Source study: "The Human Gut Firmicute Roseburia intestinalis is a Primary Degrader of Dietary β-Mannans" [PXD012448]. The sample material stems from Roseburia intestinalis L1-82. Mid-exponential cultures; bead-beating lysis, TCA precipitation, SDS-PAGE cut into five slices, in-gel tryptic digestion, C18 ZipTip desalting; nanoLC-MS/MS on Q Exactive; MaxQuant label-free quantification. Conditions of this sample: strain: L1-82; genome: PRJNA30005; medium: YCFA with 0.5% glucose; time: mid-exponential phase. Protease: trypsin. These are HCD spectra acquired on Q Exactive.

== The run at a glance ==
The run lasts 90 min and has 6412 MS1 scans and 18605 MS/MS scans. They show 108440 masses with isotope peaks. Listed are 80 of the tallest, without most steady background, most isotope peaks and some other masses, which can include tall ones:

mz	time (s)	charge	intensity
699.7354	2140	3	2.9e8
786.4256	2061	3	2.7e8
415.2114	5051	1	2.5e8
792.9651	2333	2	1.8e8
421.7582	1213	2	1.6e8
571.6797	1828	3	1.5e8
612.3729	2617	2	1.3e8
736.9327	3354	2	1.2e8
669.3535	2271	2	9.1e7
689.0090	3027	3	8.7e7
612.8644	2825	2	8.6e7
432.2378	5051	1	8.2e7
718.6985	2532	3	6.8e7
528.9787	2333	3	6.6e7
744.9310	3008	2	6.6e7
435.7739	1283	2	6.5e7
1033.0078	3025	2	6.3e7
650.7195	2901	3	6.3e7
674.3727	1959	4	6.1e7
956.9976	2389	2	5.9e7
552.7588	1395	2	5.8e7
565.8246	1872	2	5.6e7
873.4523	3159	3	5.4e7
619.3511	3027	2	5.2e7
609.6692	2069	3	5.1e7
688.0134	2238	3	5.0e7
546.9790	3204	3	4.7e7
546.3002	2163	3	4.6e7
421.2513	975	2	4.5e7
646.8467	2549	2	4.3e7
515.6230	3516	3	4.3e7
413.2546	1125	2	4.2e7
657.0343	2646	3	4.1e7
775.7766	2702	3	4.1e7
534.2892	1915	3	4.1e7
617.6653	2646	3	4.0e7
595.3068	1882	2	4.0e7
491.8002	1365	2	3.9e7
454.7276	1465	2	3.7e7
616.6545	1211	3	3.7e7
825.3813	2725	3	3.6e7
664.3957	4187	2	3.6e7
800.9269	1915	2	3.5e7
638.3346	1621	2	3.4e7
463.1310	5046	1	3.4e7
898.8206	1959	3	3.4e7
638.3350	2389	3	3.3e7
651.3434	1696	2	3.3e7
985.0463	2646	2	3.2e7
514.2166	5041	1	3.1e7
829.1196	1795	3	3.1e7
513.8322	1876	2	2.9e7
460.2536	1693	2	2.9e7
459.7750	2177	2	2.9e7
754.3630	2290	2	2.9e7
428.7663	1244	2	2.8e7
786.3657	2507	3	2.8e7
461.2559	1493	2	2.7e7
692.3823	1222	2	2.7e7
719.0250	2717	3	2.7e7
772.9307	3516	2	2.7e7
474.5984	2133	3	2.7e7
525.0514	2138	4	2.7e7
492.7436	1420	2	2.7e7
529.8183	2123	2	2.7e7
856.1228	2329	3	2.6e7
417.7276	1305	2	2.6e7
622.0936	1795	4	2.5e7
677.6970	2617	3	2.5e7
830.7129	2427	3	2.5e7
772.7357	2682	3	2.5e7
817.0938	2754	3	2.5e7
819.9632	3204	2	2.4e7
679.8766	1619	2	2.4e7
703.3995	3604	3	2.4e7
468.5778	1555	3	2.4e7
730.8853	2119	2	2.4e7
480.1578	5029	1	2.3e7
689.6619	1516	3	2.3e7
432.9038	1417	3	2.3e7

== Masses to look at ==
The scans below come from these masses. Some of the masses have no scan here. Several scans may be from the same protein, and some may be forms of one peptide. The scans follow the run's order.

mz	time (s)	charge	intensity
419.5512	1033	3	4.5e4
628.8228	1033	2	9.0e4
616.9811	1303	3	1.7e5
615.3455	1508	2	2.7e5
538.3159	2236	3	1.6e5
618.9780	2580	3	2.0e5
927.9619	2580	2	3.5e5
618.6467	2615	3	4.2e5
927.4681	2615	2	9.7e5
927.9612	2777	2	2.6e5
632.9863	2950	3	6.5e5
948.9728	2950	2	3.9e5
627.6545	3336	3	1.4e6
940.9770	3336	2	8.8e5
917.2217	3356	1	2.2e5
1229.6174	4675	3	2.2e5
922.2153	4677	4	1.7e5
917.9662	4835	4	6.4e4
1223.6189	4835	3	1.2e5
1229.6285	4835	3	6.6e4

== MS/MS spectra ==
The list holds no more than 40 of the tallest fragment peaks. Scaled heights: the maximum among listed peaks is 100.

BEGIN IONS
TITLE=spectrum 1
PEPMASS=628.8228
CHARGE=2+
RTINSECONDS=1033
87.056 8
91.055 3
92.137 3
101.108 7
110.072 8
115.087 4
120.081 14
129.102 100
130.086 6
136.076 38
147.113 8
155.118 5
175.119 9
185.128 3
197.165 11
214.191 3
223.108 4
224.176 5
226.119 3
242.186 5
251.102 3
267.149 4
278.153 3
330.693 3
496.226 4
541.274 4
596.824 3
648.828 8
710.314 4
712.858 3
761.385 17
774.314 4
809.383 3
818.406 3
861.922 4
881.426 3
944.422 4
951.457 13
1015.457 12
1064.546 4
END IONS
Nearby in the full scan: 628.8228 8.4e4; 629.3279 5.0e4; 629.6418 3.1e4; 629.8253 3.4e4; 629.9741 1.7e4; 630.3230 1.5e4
Match: KIAAVYDM[Oxidation]AMK
Match probability: 0.98
Other candidates: none
Protein: Carboxyl transferase domain protein (ROSINTL182_07990, C7GDI9)
Marked peaks:
mz,ion
101.108,a1
129.102,y1-18
130.086,y1-17
136.076,immonium Y
147.113,y1
214.191,a2
224.176,b2-18
242.186,b2
278.153,y2
496.226,y4
596.824,precursor-64^2
710.314,y6-64
774.314,y6
809.383,y7-64
944.422,y8
951.457,y9-64
1015.457,y9
1064.546,y10-64

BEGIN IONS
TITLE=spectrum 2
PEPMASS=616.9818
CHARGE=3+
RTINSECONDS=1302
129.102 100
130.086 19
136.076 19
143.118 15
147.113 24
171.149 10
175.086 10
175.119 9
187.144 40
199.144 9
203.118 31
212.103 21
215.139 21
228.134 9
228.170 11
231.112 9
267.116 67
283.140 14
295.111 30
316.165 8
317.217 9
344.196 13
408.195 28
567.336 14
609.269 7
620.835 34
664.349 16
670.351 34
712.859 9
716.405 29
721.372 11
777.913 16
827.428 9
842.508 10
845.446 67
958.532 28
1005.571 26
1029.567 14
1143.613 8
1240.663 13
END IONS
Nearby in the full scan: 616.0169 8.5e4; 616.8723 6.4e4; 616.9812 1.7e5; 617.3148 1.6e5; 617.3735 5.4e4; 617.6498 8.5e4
Match: M[Oxidation]FINSPNAIEGNRIEK
Match probability: 0.99
Other candidates: none
Protein: Carboxyl transferase domain protein (ROSINTL182_07990, C7GDI9)
Marked peaks:
mz,ion
129.102,y1-18
130.086,y1-17
147.113,y1
212.103,internal-PN
228.134,internal-IN
231.112,b2-64
267.116,a2
283.140,internal-PNA
295.111,b2
344.196,b3-64
408.195,b3
609.269,b5
620.835,y11^2
664.349,y12^2
712.859,y13-17^2
716.405,y6
721.372,y13^2
777.913,y14^2
845.446,y7
958.532,y8
1029.567,y9
1143.613,y10
1240.663,y11

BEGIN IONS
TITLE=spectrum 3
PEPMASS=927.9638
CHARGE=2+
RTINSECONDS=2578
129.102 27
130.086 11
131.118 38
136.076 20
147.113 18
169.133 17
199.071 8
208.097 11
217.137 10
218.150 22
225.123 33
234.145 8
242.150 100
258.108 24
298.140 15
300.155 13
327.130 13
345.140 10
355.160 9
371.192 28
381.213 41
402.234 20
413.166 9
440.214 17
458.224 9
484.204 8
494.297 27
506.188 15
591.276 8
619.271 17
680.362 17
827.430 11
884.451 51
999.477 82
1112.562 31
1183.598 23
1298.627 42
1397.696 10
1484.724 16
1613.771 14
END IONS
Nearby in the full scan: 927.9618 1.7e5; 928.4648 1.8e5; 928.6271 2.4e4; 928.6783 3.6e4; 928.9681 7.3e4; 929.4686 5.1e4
Match: LQESVDALN[Deamidated]GFGEIYAK
Match probability: 0.99
Other candidates: none
Protein: Carboxyl transferase domain protein (ROSINTL182_07990, C7GDI9)
Marked peaks:
mz,ion
129.102,y1-18
130.086,y1-17
136.076,immonium Y
147.113,y1
218.150,y2
225.123,b2-17
242.150,b2
258.108,internal-QE
300.155,internal-DAL
327.130,internal-QES-18
345.140,internal-QES
371.192,b3
381.213,y3
440.214,b4-18
458.224,b4
494.297,y4
680.362,y6
827.430,y7
884.451,y8
999.477,y9
1112.562,y10
1183.598,y11
1298.627,y12
1397.696,y13
1484.724,y14
1613.771,y15

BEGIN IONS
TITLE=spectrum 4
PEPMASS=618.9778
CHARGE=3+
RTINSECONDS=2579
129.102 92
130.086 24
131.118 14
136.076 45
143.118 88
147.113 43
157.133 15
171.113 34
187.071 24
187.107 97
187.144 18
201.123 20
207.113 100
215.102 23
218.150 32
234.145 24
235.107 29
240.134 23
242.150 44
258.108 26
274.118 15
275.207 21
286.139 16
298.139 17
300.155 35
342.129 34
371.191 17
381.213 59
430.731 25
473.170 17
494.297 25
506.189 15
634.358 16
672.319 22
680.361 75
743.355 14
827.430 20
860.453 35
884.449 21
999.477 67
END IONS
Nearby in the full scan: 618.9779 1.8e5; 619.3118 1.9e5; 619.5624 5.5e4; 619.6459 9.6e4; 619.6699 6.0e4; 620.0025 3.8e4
Same neutral mass as scan 3, in a different charge state and at about the same time. The peaks in common include scan 3's y1, y2, y3, y4, y6, y7, y8 and y9.
Match: LQESVDALN[Deamidated]GFGEIYAK
Match probability: 0.90
Other candidates: none
Protein: Carboxyl transferase domain protein (ROSINTL182_07990, C7GDI9)
Marked peaks:
mz,ion
129.102,y1-18
130.086,y1-17
136.076,immonium Y
147.113,y1
201.123,y2-17
218.150,y2
242.150,b2
286.139,internal-VDA
300.155,internal-DAL
371.191,b3
381.213,y3
494.297,y4
672.319,b6
680.361,y6
743.355,b7
827.430,y7
884.449,y8
999.477,y9

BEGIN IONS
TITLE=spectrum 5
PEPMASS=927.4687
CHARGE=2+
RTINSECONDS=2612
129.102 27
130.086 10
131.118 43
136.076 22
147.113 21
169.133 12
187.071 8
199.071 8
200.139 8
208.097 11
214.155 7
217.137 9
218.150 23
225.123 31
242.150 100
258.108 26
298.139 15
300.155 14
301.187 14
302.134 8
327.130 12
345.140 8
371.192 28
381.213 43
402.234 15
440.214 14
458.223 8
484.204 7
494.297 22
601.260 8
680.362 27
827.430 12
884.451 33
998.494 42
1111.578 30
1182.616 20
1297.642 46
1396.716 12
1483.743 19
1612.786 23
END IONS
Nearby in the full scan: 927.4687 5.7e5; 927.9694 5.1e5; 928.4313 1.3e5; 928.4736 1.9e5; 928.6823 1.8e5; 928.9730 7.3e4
Against scan 4, this peptide measures about 0.99 Da lighter. The peaks in common include that scan's b3, y1, y2, y3, y4, y6, y7 and y8. Shifted by that mass: that scan's y9 to 998.494.
Match: LQESVDALNGFGEIYAK
Match probability: 0.99
Other candidates: none
Protein: Carboxyl transferase domain protein (ROSINTL182_07990, C7GDI9)
Marked peaks:
mz,ion
129.102,y1-18
130.086,y1-17
136.076,immonium Y
147.113,y1
187.071,internal-DA
200.139,y2-18
214.155,a2
218.150,y2
225.123,b2-17
242.150,b2
258.108,internal-QE
300.155,internal-DAL
302.134,internal-SVD
327.130,internal-QES-18
345.140,internal-QES
371.192,b3
381.213,y3
440.214,b4-18
458.223,b4
494.297,y4
680.362,y6
827.430,y7
884.451,y8
998.494,y9
1111.578,y10
1182.616,y11
1297.642,y12
1396.716,y13
1483.743,y14
1612.786,y15

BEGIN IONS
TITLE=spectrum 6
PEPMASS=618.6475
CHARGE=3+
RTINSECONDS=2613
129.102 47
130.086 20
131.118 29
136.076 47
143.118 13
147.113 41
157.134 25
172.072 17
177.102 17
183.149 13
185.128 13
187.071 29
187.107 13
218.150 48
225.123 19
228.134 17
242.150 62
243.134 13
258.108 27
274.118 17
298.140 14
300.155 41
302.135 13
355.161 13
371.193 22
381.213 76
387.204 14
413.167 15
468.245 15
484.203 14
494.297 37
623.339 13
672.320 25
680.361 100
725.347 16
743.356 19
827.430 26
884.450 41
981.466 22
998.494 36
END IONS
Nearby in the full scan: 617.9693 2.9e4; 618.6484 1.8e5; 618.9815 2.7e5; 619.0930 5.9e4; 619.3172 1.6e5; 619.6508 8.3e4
Same neutral mass as scan 5, at another charge and at about the same time. The peaks in common include scan 5's y1, y2, y3, y4, y6, y7, y8 and y9.
Match: LQESVDALNGFGEIYAK
Match probability: 0.99
Other candidates: none
Protein: Carboxyl transferase domain protein (ROSINTL182_07990, C7GDI9)
Marked peaks:
mz,ion
129.102,y1-18
130.086,y1-17
136.076,immonium Y
147.113,y1
157.134,internal-AL-28
172.072,internal-NG
185.128,internal-AL
187.071,internal-DA
187.107,internal-SV
218.150,y2
225.123,b2-17
228.134,internal-LN
242.150,b2
243.134,internal-EI
258.108,internal-QE
300.155,internal-DAL
302.135,internal-SVD
371.193,b3
381.213,y3
494.297,y4
623.339,y5
672.320,b6
680.361,y6
725.347,b7-18
743.356,b7
827.430,y7
884.450,y8
981.466,y9-17
998.494,y9

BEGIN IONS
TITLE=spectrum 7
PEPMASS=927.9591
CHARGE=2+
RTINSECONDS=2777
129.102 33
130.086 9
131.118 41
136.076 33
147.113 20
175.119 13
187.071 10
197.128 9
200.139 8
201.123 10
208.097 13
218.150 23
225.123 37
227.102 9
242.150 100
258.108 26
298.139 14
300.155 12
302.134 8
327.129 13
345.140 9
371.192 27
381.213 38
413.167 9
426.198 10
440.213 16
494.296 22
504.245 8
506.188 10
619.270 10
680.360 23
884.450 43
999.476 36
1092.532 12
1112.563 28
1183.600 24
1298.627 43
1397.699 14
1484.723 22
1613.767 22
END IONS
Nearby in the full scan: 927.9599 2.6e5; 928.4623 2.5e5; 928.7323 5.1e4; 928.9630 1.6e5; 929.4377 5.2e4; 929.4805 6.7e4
The same neutral mass as scan 4, at another charge, but 3 min later. Shared peaks include scan 4's b3, y1, y2, y3, y4, y6, y8 and y9.
Match: LQESVDALN[Deamidated]GFGEIYAK
Match probability: 0.99
Other candidates: none
Protein: Carboxyl transferase domain protein (ROSINTL182_07990, C7GDI9)
Marked peaks:
mz,ion
129.102,y1-18
130.086,y1-17
136.076,immonium Y
147.113,y1
187.071,internal-DA
200.139,y2-18
201.123,y2-17
218.150,y2
225.123,b2-17
242.150,b2
258.108,internal-QE
300.155,internal-DAL
302.134,internal-SVD
327.129,internal-QES-18
345.140,internal-QES
371.192,b3
381.213,y3
440.213,b4-18
494.296,y4
680.360,y6
884.450,y8
999.476,y9
1112.563,y10
1183.600,y11
1298.627,y12
1397.699,y13
1484.723,y14
1613.767,y15

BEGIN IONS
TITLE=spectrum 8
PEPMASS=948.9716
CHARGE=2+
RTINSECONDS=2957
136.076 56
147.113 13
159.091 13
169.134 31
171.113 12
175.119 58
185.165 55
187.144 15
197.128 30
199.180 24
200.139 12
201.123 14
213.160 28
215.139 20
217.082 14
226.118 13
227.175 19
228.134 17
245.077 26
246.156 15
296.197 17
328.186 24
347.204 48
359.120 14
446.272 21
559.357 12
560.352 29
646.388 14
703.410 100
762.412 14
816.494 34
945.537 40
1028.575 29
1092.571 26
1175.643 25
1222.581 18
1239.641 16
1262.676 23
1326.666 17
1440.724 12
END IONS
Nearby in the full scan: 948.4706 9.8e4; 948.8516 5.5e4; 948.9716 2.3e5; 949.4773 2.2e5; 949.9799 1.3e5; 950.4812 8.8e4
Match: LVDENSFM[Oxidation]EIGSLVTAR
Match probability: 0.99
Other candidates: none
Protein: Carboxyl transferase domain protein (ROSINTL182_07990, C7GDI9)
Marked peaks:
mz,ion
171.113,internal-IG
175.119,y1
185.165,a2
201.123,internal-SL
213.160,b2
217.082,internal-DE-28
245.077,internal-DE
246.156,y2
328.186,b3
347.204,y3
359.120,internal-DEN
446.272,y4
559.357,y5
646.388,y6
703.410,y7
816.494,y8
945.537,y9
1028.575,y10-64
1092.571,y10
1175.643,y11-64
1239.641,y11
1262.676,y12-64
1326.666,y12
1440.724,y13

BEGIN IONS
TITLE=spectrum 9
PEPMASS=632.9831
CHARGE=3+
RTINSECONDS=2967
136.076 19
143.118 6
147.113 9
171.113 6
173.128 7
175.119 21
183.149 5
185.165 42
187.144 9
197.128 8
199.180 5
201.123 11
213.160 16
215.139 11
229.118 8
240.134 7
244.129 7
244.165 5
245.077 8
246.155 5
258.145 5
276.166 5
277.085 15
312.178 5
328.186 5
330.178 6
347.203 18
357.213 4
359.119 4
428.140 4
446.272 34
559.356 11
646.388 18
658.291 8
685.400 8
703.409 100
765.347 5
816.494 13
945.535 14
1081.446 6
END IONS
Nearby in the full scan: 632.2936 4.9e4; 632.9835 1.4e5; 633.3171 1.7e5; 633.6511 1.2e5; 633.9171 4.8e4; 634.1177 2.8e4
Same neutral mass as scan 8, in a different charge state and at about the same time. Shared peaks include that scan's y2, y3, y4, y5, y6, y7, y8 and y9.
Match: LVDENSFM[Oxidation]EIGSLVTAR
Match probability: 0.99
Other candidates: none
Protein: Carboxyl transferase domain protein (ROSINTL182_07990, C7GDI9)
Marked peaks:
mz,ion
143.118,internal-IG-28
171.113,internal-IG
173.128,internal-SL-28
175.119,y1
185.165,a2
201.123,internal-SL
213.160,b2
240.134,internal-IGS-18
245.077,internal-DE
246.155,y2
258.145,internal-IGS
277.085,internal-M[Oxidation]E
328.186,b3
330.178,y3-17
347.203,y3
357.213,internal-GSLV
359.119,internal-DEN
446.272,y4
559.356,y5
646.388,y6
685.400,y7-18
703.409,y7
816.494,y8
945.535,y9
1081.446,b9

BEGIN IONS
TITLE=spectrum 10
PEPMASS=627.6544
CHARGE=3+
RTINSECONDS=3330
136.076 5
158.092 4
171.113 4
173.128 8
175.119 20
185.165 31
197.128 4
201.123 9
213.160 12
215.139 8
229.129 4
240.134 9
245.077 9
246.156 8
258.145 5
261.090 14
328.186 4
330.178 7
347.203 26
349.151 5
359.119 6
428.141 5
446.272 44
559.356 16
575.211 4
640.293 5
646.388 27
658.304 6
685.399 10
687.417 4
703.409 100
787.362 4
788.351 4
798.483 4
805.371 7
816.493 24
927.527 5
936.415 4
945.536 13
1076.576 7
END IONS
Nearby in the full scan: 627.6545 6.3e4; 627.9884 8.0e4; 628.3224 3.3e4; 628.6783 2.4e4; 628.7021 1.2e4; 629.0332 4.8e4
Compared with scan 9, this peptide measures about 15.99 Da lighter. Shared peaks include that scan's y2, y3, y4, y5, y6, y7, y8 and y9.
Match: LVDENSFMEIGSLVTAR
Match probability: 0.99
Other candidates: none
Protein: Carboxyl transferase domain protein (ROSINTL182_07990, C7GDI9)
Marked peaks:
mz,ion
158.092,y1-17
171.113,internal-IG
173.128,internal-SL-28
175.119,y1
185.165,a2
201.123,internal-SL
213.160,b2
229.129,y2-17
240.134,internal-IGS-18
245.077,internal-DE
246.156,y2
258.145,internal-IGS
261.090,internal-ME
328.186,b3
330.178,y3-17
347.203,y3
349.151,internal-NSF
359.119,internal-DEN
446.272,y4
559.356,y5
640.293,b6-18
646.388,y6
658.304,b6
685.399,y7-18
703.409,y7
787.362,b7-18
788.351,b7-17
798.483,y8-18
805.371,b7
816.493,y8
927.527,y9-18
936.415,b8
945.536,y9
1076.576,y10

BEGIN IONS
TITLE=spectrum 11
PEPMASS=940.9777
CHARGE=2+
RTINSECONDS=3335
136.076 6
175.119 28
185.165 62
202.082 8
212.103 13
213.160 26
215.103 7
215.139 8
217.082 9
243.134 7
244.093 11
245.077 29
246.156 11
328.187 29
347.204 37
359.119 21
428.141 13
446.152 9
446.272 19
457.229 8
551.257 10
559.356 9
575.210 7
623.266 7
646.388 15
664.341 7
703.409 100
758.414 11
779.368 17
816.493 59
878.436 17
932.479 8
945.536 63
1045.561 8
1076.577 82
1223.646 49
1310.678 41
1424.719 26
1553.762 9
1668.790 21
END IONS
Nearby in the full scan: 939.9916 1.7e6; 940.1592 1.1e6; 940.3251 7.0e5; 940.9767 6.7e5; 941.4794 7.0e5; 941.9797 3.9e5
Same neutral mass as scan 10, in a different charge state and at about the same time. Shared peaks include that scan's y3, y4, y5, y6, y7, y8, y9 and y10.
Match: LVDENSFMEIGSLVTAR
Match probability: 0.99
Other candidates: none
Protein: Carboxyl transferase domain protein (ROSINTL182_07990, C7GDI9)
Marked peaks:
mz,ion
175.119,y1
185.165,a2
202.082,internal-NS
213.160,b2
215.103,internal-VD
215.139,internal-EI-28
217.082,internal-DE-28
243.134,internal-EI
244.093,internal-EN
245.077,internal-DE
246.156,y2
328.187,b3
347.204,y3
359.119,internal-DEN
446.152,internal-DENS
446.272,y4
457.229,b4
559.356,y5
646.388,y6
703.409,y7
816.493,y8
945.536,y9
1076.577,y10
1223.646,y11
1310.678,y12
1424.719,y13
1553.762,y14
1668.790,y15

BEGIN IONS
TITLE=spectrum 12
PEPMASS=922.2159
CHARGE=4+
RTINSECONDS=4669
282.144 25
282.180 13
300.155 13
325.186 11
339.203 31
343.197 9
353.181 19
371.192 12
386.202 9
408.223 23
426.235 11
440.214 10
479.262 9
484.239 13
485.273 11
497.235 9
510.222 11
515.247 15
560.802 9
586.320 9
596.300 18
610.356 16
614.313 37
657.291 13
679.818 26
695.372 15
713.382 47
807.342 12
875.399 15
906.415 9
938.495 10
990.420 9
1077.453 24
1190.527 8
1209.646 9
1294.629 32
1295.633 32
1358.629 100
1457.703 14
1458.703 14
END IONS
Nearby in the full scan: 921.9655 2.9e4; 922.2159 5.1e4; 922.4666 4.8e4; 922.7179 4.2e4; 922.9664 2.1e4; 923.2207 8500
Match: EVAASGVVPQISAIFGSC[Carbamidomethyl]GGGLAVVPALSDFAFM[Oxidation]ESK as its M+1 isotope
Match probability: 0.90
Other candidates: none
Protein: Carboxyl transferase domain protein (ROSINTL182_07990, C7GDI9)
Marked peaks:
mz,ion
282.144,b3-18
282.180,internal-PAL
300.155,b3
325.186,internal-VPQ
339.203,internal-PQI
343.197,a4
353.181,b4-18
371.192,b4
426.235,internal-PQIS
440.214,b5-18
484.239,internal-PALSD
497.235,b6-18
510.222,y4
515.247,b6
586.320,a7
596.300,b7-18
610.356,internal-PQISAI
614.313,b7
657.291,y5
679.818,y12^2
695.372,b8-18
713.382,b8
875.399,y7
938.495,b10
990.420,y8
1077.453,y9
1209.646,b13
1294.629,y12-64
1295.633,y12-64 iso1
1358.629,y12
1457.703,y13
1458.703,y13 iso1

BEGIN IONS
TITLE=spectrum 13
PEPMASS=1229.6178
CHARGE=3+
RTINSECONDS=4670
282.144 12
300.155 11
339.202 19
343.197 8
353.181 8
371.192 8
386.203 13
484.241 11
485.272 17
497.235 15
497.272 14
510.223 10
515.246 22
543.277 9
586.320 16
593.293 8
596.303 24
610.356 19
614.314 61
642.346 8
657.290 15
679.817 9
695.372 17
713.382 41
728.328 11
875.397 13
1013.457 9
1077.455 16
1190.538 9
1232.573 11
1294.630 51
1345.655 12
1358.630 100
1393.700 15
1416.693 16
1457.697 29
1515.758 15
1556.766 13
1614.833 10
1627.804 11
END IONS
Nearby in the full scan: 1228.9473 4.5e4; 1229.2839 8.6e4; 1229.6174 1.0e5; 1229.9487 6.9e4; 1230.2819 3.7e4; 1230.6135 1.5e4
Match: EVAASGVVPQISAIFGSC[Carbamidomethyl]GGGLAVVPALSDFAFM[Oxidation]ESK as its M+2 isotope
Match probability: 0.80
Other candidates: EVAASGVVPQ[Deamidated]ISAIFGSC[Carbamidomethyl]GGGLAVVPALSDFAFM[Oxidation]ESK as its M+1 isotope [0.10]
A deamidated peptide is hard to tell from a heavier isotope of the unmodified one.
Protein: Carboxyl transferase domain protein (ROSINTL182_07990, C7GDI9)
Marked peaks for the first candidate:
mz,ion
282.144,b3-18
300.155,b3
339.202,internal-PQI
343.197,a4
353.181,b4-18
371.192,b4
484.241,internal-PALSD
497.235,b6-18
497.272,internal-PQISA
510.223,y4
515.246,b6
586.320,a7
593.293,y5-64
596.303,b7-18
610.356,internal-PQISAI
614.314,b7
657.290,y5
679.817,y12^2
695.372,b8-18
713.382,b8
728.328,y6
875.397,y7
1013.457,y9-64
1077.455,y9
1190.538,y10
1294.630,y12-64
1358.630,y12
1393.700,y13-64
1457.697,y13
1556.766,y14
1627.804,y15

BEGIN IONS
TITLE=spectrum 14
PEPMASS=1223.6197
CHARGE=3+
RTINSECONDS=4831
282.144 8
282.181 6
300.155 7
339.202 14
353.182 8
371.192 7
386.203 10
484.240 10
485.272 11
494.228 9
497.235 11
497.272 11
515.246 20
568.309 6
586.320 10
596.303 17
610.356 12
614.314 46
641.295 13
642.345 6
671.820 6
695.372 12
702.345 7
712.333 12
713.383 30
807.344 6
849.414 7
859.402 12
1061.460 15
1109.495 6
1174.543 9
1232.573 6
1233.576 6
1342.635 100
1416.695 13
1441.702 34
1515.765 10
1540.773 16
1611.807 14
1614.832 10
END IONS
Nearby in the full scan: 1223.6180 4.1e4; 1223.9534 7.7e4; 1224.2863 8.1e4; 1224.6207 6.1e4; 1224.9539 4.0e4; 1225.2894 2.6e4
Match: EVAASGVVPQISAIFGSC[Carbamidomethyl]GGGLAVVPALSDFAFMESK
Match probability: 0.90
Other candidates: none
Protein: Carboxyl transferase domain protein (ROSINTL182_07990, C7GDI9)
Marked peaks:
mz,ion
282.144,b3-18
282.181,internal-PAL
300.155,b3
339.202,internal-PQI
353.182,b4-18
371.192,b4
484.240,internal-PALSD
494.228,y4
497.235,b6-18
497.272,internal-PQISA
515.246,b6
586.320,a7
596.303,b7-18
610.356,internal-PQISAI
614.314,b7
641.295,y5
671.820,y12^2
695.372,b8-18
712.333,y6
713.383,b8
859.402,y7
1061.460,y9
1174.543,y10
1342.635,y12
1441.702,y13
1540.773,y14
1611.807,y15

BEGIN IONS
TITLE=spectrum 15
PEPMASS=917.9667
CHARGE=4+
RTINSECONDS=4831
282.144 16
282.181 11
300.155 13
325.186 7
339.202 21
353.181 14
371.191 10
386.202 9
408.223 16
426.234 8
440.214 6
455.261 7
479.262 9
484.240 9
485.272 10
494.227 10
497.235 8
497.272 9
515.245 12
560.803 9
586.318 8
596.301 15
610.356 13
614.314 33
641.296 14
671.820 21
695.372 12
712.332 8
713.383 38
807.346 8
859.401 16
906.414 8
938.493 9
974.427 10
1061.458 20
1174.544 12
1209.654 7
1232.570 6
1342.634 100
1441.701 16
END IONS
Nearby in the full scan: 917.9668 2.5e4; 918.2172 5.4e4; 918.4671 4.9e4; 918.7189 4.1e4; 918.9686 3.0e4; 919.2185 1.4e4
Same neutral mass as scan 14, in a different charge state and at about the same time. The peaks in common include scan 14's y5, y6, y7, y9, y10, y12, y12^2 and y13.
Match: EVAASGVVPQISAIFGSC[Carbamidomethyl]GGGLAVVPALSDFAFMESK
Match probability: 0.90
Other candidates: none
Protein: Carboxyl transferase domain protein (ROSINTL182_07990, C7GDI9)
Marked peaks:
mz,ion
282.144,b3-18
282.181,internal-PAL
300.155,b3
325.186,internal-VPQ
339.202,internal-PQI
353.181,b4-18
371.191,b4
426.234,internal-PQIS
440.214,b5-18
484.240,internal-PALSD
494.227,y4
497.235,b6-18
497.272,internal-PQISA
515.245,b6
586.318,a7
596.301,b7-18
610.356,internal-PQISAI
614.314,b7
641.296,y5
671.820,y12^2
695.372,b8-18
712.332,y6
713.383,b8
859.401,y7
938.493,b10
974.427,y8
1061.458,y9
1174.544,y10
1209.654,b13
1342.634,y12
1441.701,y13

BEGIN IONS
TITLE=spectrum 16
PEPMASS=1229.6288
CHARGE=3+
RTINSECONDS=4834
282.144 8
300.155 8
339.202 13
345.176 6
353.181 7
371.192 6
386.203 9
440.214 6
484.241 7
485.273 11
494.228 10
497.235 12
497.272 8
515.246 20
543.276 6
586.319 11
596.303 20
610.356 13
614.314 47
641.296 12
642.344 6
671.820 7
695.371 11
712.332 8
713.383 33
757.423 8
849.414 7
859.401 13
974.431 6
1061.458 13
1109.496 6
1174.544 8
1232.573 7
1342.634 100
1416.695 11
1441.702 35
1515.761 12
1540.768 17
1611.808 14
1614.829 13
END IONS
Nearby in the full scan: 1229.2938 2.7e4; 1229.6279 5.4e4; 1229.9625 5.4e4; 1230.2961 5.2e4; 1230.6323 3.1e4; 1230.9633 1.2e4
Match: EVAASGVVP[Oxidation]QISAIFGSC[Carbamidomethyl]GGGLAVVPALSDFAFMESK as its M+2 isotope
Match probability: 0.90
Other candidates: none
Protein: Carboxyl transferase domain protein (ROSINTL182_07990, C7GDI9)
Marked peaks:
mz,ion
282.144,b3-18
300.155,b3
345.176,y3-18
353.181,b4-18
371.192,b4
440.214,b5-18
484.241,internal-PALSD
494.228,y4
497.235,b6-18
515.246,b6
586.319,a7
596.303,b7-18
614.314,b7
641.296,y5
671.820,y12^2
695.371,b8-18
712.332,y6
713.383,b8
859.401,y7
974.431,y8
1061.458,y9
1174.544,y10
1342.634,y12
1441.702,y13
1540.768,y14
1611.808,y15

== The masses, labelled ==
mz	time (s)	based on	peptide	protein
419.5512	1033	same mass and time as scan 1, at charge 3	KIAAVYDM[Oxidation]AMK	Carboxyl transferase domain protein (C7GDI9)
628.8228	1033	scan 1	KIAAVYDM[Oxidation]AMK	Carboxyl transferase domain protein (C7GDI9)
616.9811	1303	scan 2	M[Oxidation]FINSPNAIEGNRIEK	Carboxyl transferase domain protein (C7GDI9)
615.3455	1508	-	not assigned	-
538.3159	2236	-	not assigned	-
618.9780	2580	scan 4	LQESVDALN[Deamidated]GFGEIYAK	Carboxyl transferase domain protein (C7GDI9)
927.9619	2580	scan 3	LQESVDALN[Deamidated]GFGEIYAK	Carboxyl transferase domain protein (C7GDI9)
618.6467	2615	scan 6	LQESVDALNGFGEIYAK	Carboxyl transferase domain protein (C7GDI9)
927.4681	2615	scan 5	LQESVDALNGFGEIYAK	Carboxyl transferase domain protein (C7GDI9)
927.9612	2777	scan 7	LQESVDALN[Deamidated]GFGEIYAK	Carboxyl transferase domain protein (C7GDI9)
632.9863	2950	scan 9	LVDENSFM[Oxidation]EIGSLVTAR	Carboxyl transferase domain protein (C7GDI9)
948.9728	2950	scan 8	LVDENSFM[Oxidation]EIGSLVTAR	Carboxyl transferase domain protein (C7GDI9)
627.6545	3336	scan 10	LVDENSFMEIGSLVTAR	Carboxyl transferase domain protein (C7GDI9)
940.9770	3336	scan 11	LVDENSFMEIGSLVTAR	Carboxyl transferase domain protein (C7GDI9)
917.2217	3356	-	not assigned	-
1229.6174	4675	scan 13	EVAASGVVPQISAIFGSC[Carbamidomethyl]GGGLAVVPALSDFAFM[Oxidation]ESK as its M+2 isotope (uncertain)	Carboxyl transferase domain protein (C7GDI9)
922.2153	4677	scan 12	EVAASGVVPQISAIFGSC[Carbamidomethyl]GGGLAVVPALSDFAFM[Oxidation]ESK as its M+1 isotope	Carboxyl transferase domain protein (C7GDI9)
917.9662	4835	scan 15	EVAASGVVPQISAIFGSC[Carbamidomethyl]GGGLAVVPALSDFAFMESK	Carboxyl transferase domain protein (C7GDI9)
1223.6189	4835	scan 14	EVAASGVVPQISAIFGSC[Carbamidomethyl]GGGLAVVPALSDFAFMESK	Carboxyl transferase domain protein (C7GDI9)
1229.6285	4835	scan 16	EVAASGVVP[Oxidation]QISAIFGSC[Carbamidomethyl]GGGLAVVPALSDFAFMESK as its M+2 isotope	Carboxyl transferase domain protein (C7GDI9)

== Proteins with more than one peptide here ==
- Scans 1, 2, 3, 4, 5, 6, 7, 8, 9, 10, 11, 12, 13, 14, 15 and 16: 5 peptides of Carboxyl transferase domain protein (ROSINTL182_07990, C7GDI9). These scans cover residues 34-50, 99-109, 125-178 and 181-196 of its 495 residues.